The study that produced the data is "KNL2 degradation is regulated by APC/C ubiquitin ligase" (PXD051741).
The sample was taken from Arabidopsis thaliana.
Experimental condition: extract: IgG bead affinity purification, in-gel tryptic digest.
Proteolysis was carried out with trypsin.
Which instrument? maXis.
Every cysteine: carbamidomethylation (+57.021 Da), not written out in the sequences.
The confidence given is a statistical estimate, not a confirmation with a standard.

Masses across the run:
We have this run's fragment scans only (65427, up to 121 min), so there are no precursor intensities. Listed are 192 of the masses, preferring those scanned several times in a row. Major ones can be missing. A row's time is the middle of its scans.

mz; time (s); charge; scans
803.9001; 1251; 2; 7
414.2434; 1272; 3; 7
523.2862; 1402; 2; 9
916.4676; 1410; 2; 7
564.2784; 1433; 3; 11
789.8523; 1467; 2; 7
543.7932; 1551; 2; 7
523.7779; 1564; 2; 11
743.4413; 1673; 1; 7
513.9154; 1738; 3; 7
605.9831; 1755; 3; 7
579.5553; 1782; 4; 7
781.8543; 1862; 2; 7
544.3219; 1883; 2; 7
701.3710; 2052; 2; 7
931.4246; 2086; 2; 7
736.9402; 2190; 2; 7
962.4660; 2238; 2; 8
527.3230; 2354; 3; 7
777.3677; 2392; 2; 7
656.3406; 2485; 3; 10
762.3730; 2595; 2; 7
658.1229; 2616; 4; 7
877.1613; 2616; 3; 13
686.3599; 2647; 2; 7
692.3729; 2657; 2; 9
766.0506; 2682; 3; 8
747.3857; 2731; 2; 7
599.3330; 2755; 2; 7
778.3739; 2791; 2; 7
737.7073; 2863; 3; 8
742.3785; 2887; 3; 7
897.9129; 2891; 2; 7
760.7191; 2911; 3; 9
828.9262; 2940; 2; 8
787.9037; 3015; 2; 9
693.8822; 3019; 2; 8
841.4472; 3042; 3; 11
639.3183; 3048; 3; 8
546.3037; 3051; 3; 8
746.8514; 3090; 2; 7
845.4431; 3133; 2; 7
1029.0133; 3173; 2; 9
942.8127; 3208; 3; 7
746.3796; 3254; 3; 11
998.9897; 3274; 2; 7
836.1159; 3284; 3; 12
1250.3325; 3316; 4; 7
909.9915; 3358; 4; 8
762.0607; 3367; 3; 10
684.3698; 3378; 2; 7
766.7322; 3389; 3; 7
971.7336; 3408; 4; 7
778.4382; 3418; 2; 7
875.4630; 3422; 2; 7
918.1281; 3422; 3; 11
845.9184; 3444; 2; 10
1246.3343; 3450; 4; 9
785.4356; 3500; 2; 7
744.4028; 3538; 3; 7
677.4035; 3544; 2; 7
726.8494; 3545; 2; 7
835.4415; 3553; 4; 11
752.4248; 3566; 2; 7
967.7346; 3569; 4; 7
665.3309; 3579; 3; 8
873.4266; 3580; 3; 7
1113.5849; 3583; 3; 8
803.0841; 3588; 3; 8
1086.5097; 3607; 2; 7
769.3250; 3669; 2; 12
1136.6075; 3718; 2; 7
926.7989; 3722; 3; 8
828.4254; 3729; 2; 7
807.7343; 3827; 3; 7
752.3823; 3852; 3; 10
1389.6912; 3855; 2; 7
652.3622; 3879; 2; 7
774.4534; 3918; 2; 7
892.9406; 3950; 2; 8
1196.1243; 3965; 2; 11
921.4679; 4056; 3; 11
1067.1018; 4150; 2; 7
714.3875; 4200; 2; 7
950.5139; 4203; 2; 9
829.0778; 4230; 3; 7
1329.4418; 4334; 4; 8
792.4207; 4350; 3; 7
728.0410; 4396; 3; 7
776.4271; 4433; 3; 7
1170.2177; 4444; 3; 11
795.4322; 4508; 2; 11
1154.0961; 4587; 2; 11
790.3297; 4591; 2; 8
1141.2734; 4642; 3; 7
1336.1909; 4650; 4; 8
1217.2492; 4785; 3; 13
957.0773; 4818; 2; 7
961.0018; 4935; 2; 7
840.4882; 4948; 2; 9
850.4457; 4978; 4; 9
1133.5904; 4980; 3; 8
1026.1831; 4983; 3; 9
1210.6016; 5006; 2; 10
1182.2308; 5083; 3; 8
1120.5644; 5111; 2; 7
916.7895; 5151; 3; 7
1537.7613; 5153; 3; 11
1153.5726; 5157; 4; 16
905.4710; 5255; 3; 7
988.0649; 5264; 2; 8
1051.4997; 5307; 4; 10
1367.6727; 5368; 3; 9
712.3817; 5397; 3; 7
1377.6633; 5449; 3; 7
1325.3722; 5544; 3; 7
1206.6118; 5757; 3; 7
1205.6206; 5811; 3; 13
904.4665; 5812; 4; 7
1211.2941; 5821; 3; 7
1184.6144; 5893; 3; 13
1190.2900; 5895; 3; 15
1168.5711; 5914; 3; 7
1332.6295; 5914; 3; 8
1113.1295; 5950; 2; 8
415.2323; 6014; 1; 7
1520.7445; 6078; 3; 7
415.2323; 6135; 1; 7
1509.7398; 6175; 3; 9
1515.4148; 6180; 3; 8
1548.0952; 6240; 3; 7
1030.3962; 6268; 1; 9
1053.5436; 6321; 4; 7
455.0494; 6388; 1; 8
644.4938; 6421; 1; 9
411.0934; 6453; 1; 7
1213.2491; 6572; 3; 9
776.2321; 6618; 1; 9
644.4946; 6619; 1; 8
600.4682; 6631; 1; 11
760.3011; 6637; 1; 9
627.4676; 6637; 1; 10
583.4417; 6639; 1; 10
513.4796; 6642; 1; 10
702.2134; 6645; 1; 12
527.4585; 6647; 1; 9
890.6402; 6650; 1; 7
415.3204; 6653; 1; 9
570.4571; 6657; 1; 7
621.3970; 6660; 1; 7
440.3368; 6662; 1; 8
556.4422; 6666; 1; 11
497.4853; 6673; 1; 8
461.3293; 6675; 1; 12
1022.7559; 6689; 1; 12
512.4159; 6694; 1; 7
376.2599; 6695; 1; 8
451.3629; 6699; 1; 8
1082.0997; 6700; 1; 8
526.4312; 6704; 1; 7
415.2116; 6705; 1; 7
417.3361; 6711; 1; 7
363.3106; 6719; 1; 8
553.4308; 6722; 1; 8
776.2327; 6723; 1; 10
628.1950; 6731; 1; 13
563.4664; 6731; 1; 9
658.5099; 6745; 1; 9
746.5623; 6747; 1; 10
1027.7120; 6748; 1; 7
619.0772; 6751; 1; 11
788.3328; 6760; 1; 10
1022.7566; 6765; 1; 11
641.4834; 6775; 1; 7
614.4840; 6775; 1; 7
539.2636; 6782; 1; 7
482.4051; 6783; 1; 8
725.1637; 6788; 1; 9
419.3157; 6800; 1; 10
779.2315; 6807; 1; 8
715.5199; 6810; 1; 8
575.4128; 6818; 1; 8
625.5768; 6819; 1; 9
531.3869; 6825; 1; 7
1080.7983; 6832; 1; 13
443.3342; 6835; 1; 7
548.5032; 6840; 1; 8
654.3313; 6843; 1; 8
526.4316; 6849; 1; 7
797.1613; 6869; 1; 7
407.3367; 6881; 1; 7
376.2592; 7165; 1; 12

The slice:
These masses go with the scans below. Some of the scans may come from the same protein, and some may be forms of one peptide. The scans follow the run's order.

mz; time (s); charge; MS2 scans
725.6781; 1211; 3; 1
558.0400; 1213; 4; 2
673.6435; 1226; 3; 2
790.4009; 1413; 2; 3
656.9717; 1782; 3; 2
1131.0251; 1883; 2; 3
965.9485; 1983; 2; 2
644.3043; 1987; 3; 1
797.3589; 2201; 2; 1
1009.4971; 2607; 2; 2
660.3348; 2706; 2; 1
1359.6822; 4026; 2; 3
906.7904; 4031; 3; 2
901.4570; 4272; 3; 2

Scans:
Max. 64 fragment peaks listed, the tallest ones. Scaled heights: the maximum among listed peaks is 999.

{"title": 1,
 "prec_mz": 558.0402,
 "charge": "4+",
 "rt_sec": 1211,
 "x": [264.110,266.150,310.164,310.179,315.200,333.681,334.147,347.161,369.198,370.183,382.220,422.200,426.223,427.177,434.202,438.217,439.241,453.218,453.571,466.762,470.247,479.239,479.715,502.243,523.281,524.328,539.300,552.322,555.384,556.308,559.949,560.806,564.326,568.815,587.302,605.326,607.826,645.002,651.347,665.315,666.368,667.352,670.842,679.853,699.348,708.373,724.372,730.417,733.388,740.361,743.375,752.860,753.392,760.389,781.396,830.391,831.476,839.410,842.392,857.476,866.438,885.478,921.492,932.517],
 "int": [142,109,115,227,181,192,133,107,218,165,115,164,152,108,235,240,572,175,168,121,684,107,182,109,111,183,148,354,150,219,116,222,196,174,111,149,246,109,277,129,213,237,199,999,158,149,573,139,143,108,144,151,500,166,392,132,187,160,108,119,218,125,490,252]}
Proposed sequence: RPAGGLN[Deamidated]GFGSHRPASPVTHGR
Certainty: very high
Not ruled out: none in contention
Protein: Eukaryotic translation initiation factor 4G (EIF4G, Q76E23)
Fragment matches: {"369.20": "y3", "470.25": "y4", "666.37": "y6", "333.68": "y6²⁺", "753.39": "y7", "921.49": "y9", "539.30": "y10²⁺", "607.83": "y11²⁺", "651.35": "y12²⁺", "679.85": "y13²⁺", "453.57": "y13³⁺", "839.41": "y16²⁺", "559.95": "y16³⁺", "382.22": "b4", "439.24": "b5", "552.32": "b6", "667.35": "b7", "724.37": "b8", "587.30": "b18³⁺", "453.22": "y4-NH3", "670.84": "y13-H2O²⁺", "524.33": "a6", "438.22": "int(GSHR)"}

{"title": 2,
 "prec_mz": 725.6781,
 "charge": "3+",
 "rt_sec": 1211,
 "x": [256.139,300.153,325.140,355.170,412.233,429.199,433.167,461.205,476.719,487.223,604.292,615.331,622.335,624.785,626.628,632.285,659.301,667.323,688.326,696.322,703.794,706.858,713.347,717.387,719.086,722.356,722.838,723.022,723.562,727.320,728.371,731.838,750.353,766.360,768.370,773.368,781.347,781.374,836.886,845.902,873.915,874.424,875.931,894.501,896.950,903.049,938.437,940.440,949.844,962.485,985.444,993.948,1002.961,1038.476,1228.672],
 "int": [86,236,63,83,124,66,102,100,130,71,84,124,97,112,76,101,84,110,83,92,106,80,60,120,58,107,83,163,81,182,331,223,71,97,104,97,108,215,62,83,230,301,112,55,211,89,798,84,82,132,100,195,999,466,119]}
Proposed sequence: VAEEGQVEQTEEEREEKR
Certainty: high
Not ruled out: none in contention
Protein: Eukaryotic translation initiation factor 4G (EIF4G, Q76E23)
Fragment matches: {"717.39": "y5", "667.32": "y10²⁺", "731.84": "y11²⁺", "781.37": "y12²⁺", "873.92": "y14²⁺", "938.44": "y15²⁺", "1002.96": "y16²⁺", "1038.48": "y17²⁺", "300.15": "b3", "429.20": "b4", "713.35": "b7", "722.84": "y11-H2O²⁺", "836.89": "y13-NH3²⁺", "993.95": "y16-H2O²⁺", "696.32": "b7-NH3", "874.42": "y14²⁺ M+1"}

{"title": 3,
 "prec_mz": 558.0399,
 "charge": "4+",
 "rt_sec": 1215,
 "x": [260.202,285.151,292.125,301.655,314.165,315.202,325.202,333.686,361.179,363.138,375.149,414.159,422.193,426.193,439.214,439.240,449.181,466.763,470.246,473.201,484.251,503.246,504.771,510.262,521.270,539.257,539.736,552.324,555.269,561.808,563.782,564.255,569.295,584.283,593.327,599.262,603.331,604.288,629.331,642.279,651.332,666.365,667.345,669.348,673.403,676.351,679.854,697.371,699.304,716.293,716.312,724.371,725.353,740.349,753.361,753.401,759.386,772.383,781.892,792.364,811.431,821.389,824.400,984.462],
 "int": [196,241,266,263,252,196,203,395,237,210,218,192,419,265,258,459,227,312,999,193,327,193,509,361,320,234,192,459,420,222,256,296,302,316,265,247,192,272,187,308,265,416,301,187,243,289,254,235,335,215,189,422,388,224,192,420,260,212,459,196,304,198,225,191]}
The same precursor as scan 1 and at about the same time. Recurring here: that scan's b6, b7, b8, y4, y6, y6²⁺, y7 and y13²⁺.
Proposed sequence: RPAGGLN[Deamidated]GFGSHRPASPVTHGR
Certainty: high
Not ruled out: none in contention
Protein: Eukaryotic translation initiation factor 4G (EIF4G, Q76E23)
Fragment matches: {"470.25": "y4", "666.37": "y6", "333.69": "y6²⁺", "753.40": "y7", "679.85": "y13²⁺", "781.89": "y15²⁺", "325.20": "b3", "439.24": "b5", "552.32": "b6", "667.35": "b7", "724.37": "b8"}

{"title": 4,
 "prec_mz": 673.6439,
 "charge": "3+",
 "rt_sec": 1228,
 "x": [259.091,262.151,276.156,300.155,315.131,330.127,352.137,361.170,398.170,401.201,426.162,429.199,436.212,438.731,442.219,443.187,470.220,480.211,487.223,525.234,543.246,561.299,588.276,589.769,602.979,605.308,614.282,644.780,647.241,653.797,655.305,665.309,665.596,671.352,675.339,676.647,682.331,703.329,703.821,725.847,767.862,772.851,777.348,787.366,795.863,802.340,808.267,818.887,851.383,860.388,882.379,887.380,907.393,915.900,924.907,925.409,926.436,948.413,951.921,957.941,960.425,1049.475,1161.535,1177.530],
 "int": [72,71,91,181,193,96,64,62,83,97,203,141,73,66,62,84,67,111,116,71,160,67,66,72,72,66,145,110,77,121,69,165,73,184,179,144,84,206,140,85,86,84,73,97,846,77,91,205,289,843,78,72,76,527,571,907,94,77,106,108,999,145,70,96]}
Relative to scan 2, this peptide measures about 156.10 Da lighter. Shared peaks include that scan's b3 and b4. Shifted by that mass, divided by the ion's charge: that scan's y11²⁺ to 653.80 (y10²⁺ here), y12²⁺ to 703.33 (y11²⁺ here), y14²⁺ to 795.86 (y13²⁺ here), y15²⁺ to 860.39 (y14²⁺ here), y16²⁺ to 924.91 (y15²⁺ here).
Proposed sequence: VAEEGQVEQTEEEREEK
Certainty: very high
Not ruled out: none in contention
Protein: Eukaryotic translation initiation factor 4G (EIF4G, Q76E23)
Fragment matches: {"276.16": "y2", "561.30": "y4", "948.41": "y7", "1049.48": "y8", "525.23": "y8²⁺", "1177.53": "y9", "653.80": "y10²⁺", "703.33": "y11²⁺", "795.86": "y13²⁺", "860.39": "y14²⁺", "924.91": "y15²⁺", "960.43": "y16²⁺", "300.16": "b3", "429.20": "b4", "614.28": "b6", "644.78": "y10-H2O²⁺", "787.37": "y13-NH3²⁺", "851.38": "y14-H2O²⁺", "915.90": "y15-H2O²⁺", "951.92": "y16-NH3²⁺", "401.20": "a4", "259.09": "int(EE)", "315.13": "int(EGQ)", "330.13": "int(AEE)", "925.41": "y15²⁺ M+1"}

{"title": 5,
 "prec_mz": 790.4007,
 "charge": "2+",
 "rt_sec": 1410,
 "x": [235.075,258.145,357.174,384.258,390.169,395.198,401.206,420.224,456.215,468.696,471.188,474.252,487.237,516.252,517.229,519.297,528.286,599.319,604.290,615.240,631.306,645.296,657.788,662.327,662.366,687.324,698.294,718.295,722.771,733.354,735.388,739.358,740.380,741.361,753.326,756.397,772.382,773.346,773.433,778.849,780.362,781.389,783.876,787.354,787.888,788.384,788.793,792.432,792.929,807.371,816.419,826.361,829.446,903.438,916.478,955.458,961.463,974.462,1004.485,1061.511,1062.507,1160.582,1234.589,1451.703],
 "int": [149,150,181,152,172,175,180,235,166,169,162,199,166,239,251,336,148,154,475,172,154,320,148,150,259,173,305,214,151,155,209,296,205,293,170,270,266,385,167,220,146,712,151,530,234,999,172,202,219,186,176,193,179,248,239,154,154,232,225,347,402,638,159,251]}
Proposed sequence: KYQVGTIADEEQAK
Certainty: very high
Not ruled out: none in contention
Protein: Eukaryotic translation initiation factor 4G (EIF4G, Q76E23)
Fragment matches: {"604.29": "y5", "903.44": "y8", "1004.49": "y9", "1061.51": "y10", "1160.58": "y11", "1451.70": "y13", "420.22": "b3", "519.30": "b4", "1234.59": "b11", "781.39": "precursor-H2O²⁺", "258.15": "int(VGT)", "401.21": "int(TIAD)", "1062.51": "y10 M+1"}

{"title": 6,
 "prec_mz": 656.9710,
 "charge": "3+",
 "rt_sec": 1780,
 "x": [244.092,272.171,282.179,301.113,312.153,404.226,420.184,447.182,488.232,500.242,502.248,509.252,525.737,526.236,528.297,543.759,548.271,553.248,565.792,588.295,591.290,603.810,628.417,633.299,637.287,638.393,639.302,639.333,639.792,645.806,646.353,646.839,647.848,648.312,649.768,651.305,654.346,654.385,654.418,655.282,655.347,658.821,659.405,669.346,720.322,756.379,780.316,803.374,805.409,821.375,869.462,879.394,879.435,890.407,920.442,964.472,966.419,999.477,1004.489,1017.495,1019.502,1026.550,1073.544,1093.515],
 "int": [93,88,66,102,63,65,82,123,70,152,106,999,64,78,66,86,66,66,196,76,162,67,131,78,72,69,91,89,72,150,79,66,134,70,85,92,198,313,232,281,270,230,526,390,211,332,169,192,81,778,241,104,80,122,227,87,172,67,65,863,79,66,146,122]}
Proposed sequence: RAEMVSESISVEDQTCK
Certainty: high
Not ruled out: none in contention
Protein: Eukaryotic translation initiation factor 4G (EIF4G, Q76E23)
Fragment matches: {"780.32": "y6", "879.39": "y7", "966.42": "y8", "488.23": "b4", "803.37": "b7", "890.41": "b8", "502.25": "b9²⁺", "651.31": "precursor-NH3³⁺"}

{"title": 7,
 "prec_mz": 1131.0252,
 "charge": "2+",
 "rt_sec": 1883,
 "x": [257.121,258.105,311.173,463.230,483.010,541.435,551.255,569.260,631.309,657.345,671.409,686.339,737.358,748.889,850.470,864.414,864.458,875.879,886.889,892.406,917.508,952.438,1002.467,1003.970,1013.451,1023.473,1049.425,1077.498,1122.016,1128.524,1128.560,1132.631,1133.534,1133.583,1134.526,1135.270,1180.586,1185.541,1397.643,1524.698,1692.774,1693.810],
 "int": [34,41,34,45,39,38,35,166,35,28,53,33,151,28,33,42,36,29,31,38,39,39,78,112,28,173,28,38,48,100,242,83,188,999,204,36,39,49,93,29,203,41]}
Proposed sequence: GAGAPGSAPAPSTYPDNSSLSSNR
Certainty: high
Not ruled out: none in contention
Protein: Eukaryotic translation initiation factor 4G (EIF4G, Q76E23)
Fragment matches: {"463.23": "y4", "864.41": "y8", "1524.70": "y14", "1692.77": "y16", "257.12": "b4", "569.26": "b8", "737.36": "b10", "1185.54": "b14", "1397.64": "b16", "551.26": "b8-H2O", "1122.02": "precursor-H2O²⁺"}

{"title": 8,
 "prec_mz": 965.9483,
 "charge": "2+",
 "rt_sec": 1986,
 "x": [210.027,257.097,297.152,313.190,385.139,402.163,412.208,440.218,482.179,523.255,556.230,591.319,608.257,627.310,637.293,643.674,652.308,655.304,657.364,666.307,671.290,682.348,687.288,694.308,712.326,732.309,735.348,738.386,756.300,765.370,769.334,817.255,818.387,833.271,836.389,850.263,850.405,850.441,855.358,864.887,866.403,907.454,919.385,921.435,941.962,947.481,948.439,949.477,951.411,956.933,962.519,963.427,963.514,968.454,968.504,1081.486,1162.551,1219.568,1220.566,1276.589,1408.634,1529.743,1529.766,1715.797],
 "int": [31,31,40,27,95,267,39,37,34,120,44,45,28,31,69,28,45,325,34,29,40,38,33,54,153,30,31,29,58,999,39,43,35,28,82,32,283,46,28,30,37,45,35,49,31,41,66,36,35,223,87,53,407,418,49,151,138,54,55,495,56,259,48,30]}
Proposed sequence: SQGEPGVGGPTNPTESFNR
Certainty: very high
Not ruled out: none in contention
Protein: a variant or close relative of Eukaryotic translation initiation factor 4G (EIF4G, Q76E23)
Fragment matches: {"523.26": "y4", "652.31": "y5", "850.41": "y7", "1162.55": "y10", "1219.57": "y11", "1276.59": "y12", "1529.74": "y15", "765.37": "y15²⁺", "1715.80": "y17", "402.16": "b4", "556.23": "b6", "655.30": "b7", "712.33": "b8", "769.33": "b9", "866.40": "b10", "1081.49": "b12", "1408.63": "b15", "735.35": "y6-H2O", "385.14": "b4-NH3", "637.29": "b7-H2O", "694.31": "b8-H2O", "627.31": "a7", "956.93": "precursor-H2O²⁺", "1220.57": "y11 M+1"}

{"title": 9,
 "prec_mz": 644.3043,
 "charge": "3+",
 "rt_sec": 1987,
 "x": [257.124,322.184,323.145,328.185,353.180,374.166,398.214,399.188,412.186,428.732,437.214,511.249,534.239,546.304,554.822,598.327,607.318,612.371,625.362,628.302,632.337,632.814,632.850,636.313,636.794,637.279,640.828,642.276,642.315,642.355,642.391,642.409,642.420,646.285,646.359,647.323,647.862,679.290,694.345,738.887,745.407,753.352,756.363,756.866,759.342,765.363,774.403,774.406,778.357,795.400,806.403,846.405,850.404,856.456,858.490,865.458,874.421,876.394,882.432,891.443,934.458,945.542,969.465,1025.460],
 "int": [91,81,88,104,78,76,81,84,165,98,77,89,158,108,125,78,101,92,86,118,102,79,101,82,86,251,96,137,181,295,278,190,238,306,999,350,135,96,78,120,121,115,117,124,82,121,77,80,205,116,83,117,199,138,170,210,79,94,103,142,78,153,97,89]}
Proposed sequence: SQGEPGVGGPTNPTESFNR
Certainty: low
Not ruled out: none in contention
Protein: a variant or close relative of Eukaryotic translation initiation factor 4G (EIF4G, Q76E23), if the peptide is right
Fragment matches: {"753.35": "y6", "850.40": "y7", "765.36": "y15²⁺", "756.36": "y15-H2O²⁺", "756.87": "y15-NH3²⁺"}

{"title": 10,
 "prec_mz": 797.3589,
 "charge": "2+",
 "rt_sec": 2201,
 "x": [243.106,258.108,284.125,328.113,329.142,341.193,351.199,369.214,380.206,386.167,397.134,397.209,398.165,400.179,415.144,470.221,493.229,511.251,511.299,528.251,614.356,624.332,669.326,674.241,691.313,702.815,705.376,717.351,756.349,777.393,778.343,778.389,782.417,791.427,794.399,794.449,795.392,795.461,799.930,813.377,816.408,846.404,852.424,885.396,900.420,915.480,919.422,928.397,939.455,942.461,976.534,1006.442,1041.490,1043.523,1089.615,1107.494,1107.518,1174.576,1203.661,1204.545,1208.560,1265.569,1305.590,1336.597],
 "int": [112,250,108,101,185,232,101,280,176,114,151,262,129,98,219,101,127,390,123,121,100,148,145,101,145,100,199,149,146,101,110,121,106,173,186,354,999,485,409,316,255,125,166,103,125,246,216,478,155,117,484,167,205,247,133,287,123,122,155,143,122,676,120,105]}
Proposed sequence: ADAAGTTSDLYM[Oxidation]AYK
Certainty: very high
Not ruled out: none in contention
Protein: Eukaryotic translation initiation factor 4G (EIF4G, Q76E23)
Fragment matches: {"528.25": "y4", "691.31": "y5", "919.42": "y7", "1006.44": "y8", "1107.49": "y9", "1208.56": "y10", "1265.57": "y11", "1336.60": "y12", "258.11": "b3", "329.14": "b4", "386.17": "b5", "942.46": "y8-CH4SO", "885.40": "b10-H2O"}
Further peaks fit a co-eluting peptide: TALTYIDGSGNWHR/2 at m/z 795.89, with y6 756.35, y7 813.38, y8 928.40, y9 1041.49, y10 1204.55, y11 1305.59

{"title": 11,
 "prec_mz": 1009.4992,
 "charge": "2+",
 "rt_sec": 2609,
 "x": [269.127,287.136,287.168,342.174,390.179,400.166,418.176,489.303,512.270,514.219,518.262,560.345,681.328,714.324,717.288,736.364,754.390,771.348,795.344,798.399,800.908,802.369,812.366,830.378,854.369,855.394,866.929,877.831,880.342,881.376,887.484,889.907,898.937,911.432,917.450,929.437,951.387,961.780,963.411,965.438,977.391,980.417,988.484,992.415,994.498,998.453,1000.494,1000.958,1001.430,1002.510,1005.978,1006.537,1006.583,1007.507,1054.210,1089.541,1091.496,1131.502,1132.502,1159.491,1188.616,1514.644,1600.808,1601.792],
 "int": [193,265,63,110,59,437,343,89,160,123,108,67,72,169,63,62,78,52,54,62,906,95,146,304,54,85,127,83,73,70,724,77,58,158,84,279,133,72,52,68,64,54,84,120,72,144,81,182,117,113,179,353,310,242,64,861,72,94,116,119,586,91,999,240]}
Proposed sequence: GQTMPDSLVSDPETATVAAK
Certainty: high
Not ruled out: none in contention
Protein: Eukaryotic translation initiation factor 4G (EIF4G, Q76E23)
Fragment matches: {"489.30": "y5", "560.35": "y6", "887.48": "y9", "1002.51": "y10", "1089.54": "y11", "1188.62": "y12", "1600.81": "y16", "800.91": "y16²⁺", "287.14": "b3", "418.18": "b4", "717.29": "b7", "830.38": "b8", "929.44": "b9", "1131.50": "b11", "269.13": "b3-H2O", "400.17": "b4-H2O", "812.37": "b8-H2O", "911.43": "b9-H2O", "998.45": "b10-H2O", "390.18": "a4", "1000.49": "precursor-H2O²⁺", "512.27": "int(PDSLV)", "1132.50": "b11 M+1"}

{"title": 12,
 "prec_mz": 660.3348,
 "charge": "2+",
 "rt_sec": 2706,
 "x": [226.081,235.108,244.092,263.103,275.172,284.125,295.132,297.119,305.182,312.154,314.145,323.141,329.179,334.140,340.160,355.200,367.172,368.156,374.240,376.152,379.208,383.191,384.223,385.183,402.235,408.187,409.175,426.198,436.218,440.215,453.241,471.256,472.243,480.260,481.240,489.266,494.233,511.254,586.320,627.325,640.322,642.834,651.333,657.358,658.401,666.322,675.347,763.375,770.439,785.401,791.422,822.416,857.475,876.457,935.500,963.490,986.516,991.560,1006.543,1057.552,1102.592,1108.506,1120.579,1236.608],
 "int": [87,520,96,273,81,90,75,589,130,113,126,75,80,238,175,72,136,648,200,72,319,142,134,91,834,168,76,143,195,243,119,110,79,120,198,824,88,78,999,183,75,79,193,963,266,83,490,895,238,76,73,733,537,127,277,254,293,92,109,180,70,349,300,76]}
Proposed sequence: ENLSLPATN[Deamidated]GFR
Certainty: high
Not ruled out: none in contention
Protein: Eukaryotic translation initiation factor 4G (EIF4G, Q76E23)
Fragment matches: {"379.21": "y3", "494.23": "y4", "666.32": "y6", "763.38": "y7", "876.46": "y8", "963.49": "y9", "244.09": "b2", "226.08": "b2-H2O", "426.20": "b4-H2O", "329.18": "a3", "651.33": "precursor-H2O²⁺"}
Further peaks fit a co-eluting peptide: QANALFWSPTGK/2 at m/z 660.34, with y3 305.18, b3 314.15, b4 385.18, y4 402.24, y5 489.27, y6 675.35, y7 822.42, y8 935.50, y10 1120.58

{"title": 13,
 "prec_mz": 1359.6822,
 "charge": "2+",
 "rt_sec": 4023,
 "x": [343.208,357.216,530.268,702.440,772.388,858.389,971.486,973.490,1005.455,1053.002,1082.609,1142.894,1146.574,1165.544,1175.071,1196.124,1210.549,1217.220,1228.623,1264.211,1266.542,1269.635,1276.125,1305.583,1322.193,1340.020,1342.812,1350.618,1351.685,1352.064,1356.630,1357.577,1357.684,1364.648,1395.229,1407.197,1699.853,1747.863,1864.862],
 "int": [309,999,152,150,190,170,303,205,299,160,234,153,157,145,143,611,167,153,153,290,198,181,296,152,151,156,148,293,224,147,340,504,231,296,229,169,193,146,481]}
Proposed sequence: VAASGDASQAFPLQFGSLGPDLM[Oxidation]VPAR
Certainty: low
Not ruled out: none in contention
Protein: Eukaryotic translation initiation factor 4G (EIF4G, Q76E23), if the peptide is right
Fragment matches: {"343.21": "y3", "971.49": "y9", "1228.62": "y12", "858.39": "b10", "1005.46": "b11", "1747.86": "b18", "1357.68": "y13-H2O"}

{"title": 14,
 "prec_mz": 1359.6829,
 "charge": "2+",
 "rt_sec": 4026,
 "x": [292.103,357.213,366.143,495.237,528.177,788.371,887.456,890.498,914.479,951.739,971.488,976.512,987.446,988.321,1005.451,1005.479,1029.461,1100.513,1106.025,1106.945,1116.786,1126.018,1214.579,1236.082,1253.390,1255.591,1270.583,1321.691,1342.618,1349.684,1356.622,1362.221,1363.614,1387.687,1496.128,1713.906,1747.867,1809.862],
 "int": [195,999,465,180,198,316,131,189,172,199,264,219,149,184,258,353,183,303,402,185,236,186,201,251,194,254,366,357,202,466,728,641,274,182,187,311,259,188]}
Proposed sequence: VAASGDASQAFPLQFGSLGPDLM[Oxidation]VPAR
Certainty: low
Not ruled out: none in contention
Protein: Eukaryotic translation initiation factor 4G (EIF4G, Q76E23), if the peptide is right
Fragment matches: {"914.48": "y8", "971.49": "y9", "1713.91": "y16", "1005.45": "b11", "1747.87": "b18", "987.45": "b11-H2O"}

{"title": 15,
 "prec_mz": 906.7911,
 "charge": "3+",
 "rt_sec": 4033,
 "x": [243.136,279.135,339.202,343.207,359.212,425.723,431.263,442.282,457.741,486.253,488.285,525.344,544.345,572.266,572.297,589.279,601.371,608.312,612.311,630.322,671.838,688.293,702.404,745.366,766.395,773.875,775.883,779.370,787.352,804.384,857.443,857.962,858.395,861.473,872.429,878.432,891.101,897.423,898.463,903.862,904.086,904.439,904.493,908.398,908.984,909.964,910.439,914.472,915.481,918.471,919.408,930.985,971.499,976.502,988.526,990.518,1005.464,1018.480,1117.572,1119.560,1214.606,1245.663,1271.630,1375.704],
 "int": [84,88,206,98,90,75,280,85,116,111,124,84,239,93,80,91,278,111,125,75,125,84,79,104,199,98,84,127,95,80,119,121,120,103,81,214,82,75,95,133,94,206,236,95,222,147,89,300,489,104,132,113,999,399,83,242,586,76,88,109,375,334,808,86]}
Proposed sequence: VAASGDASQAFPLQFGSLGPDLM[Oxidation]VPAR
Certainty: high
Not ruled out: none in contention
Protein: Eukaryotic translation initiation factor 4G (EIF4G, Q76E23)
Fragment matches: {"343.21": "y3", "442.28": "y4", "702.40": "y6", "914.47": "y8", "457.74": "y8²⁺", "971.50": "y9", "486.25": "y9²⁺", "1375.70": "y13", "857.44": "y16²⁺", "930.99": "y17²⁺", "572.27": "b7", "787.35": "b9", "858.40": "b10", "1005.46": "b11", "339.20": "int(PLQ)", "630.32": "int(PLQFGS)"}

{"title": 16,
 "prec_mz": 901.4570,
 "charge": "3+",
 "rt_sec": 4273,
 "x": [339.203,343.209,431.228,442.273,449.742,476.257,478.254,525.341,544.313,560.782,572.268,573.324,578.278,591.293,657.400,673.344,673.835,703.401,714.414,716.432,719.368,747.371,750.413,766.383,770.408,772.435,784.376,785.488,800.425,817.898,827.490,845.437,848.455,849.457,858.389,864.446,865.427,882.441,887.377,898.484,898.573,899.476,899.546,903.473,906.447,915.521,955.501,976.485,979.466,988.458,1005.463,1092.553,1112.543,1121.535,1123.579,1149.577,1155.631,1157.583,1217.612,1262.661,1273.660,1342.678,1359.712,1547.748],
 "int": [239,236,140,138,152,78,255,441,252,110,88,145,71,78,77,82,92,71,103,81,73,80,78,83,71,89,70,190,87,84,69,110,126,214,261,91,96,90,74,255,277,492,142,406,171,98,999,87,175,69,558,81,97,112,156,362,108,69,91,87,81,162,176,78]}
Against scan 15, this peptide measures about 16.00 Da lighter. The peaks in common include that scan's b7, b10, b11, y3 and y4. Shifted by that mass, divided by the ion's charge: that scan's y8 to 898.48, y8²⁺ to 449.74, y9 to 955.50, y9²⁺ to 478.25, y13 to 1359.71.
Proposed sequence: VAASGDASQAFPLQFGSLGPDLMVPAR
Certainty: high
Not ruled out: none in contention
Protein: Eukaryotic translation initiation factor 4G (EIF4G, Q76E23)
Fragment matches: {"343.21": "y3", "442.27": "y4", "573.32": "y5", "898.48": "y8", "449.74": "y8²⁺", "955.50": "y9", "478.25": "y9²⁺", "1155.63": "y11", "1359.71": "y13", "849.46": "y16²⁺", "572.27": "b7", "858.39": "b10", "1005.46": "b11", "1547.75": "b16", "1342.68": "y13-NH3", "1092.55": "y21-H2O²⁺", "339.20": "int(PLQ)"}

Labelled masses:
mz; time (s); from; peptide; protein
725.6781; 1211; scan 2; VAEEGQVEQTEEEREEKR; EIF4G
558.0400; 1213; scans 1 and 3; RPAGGLN[Deamidated]GFGSHRPASPVTHGR; EIF4G
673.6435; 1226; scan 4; VAEEGQVEQTEEEREEK; EIF4G
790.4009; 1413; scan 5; KYQVGTIADEEQAK; EIF4G
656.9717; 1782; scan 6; RAEMVSESISVEDQTCK; EIF4G
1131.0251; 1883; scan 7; GAGAPGSAPAPSTYPDNSSLSSNR; EIF4G
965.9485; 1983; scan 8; SQGEPGVGGPTNPTESFNR; a variant or close relative of EIF4G
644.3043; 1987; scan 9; SQGEPGVGGPTNPTESFNR (uncertain); a variant or close relative of EIF4G, if the peptide is right
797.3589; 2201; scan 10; ADAAGTTSDLYM[Oxidation]AYK; EIF4G
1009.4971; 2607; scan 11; GQTMPDSLVSDPETATVAAK; EIF4G
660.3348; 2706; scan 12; ENLSLPATN[Deamidated]GFR; EIF4G
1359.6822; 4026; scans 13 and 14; VAASGDASQAFPLQFGSLGPDLM[Oxidation]VPAR (uncertain); EIF4G, if the peptide is right
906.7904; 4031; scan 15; VAASGDASQAFPLQFGSLGPDLM[Oxidation]VPAR; EIF4G
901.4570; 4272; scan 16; VAASGDASQAFPLQFGSLGPDLMVPAR; EIF4G

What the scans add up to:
- Scans 1, 2, 3, 4, 5, 6, 7, 8, 10, 11, 12, 15 and 16: 11 peptides of Eukaryotic translation initiation factor 4G (EIF4G, Q76E23) or of its close relatives. Scans 9, 13 and 14 may belong here too.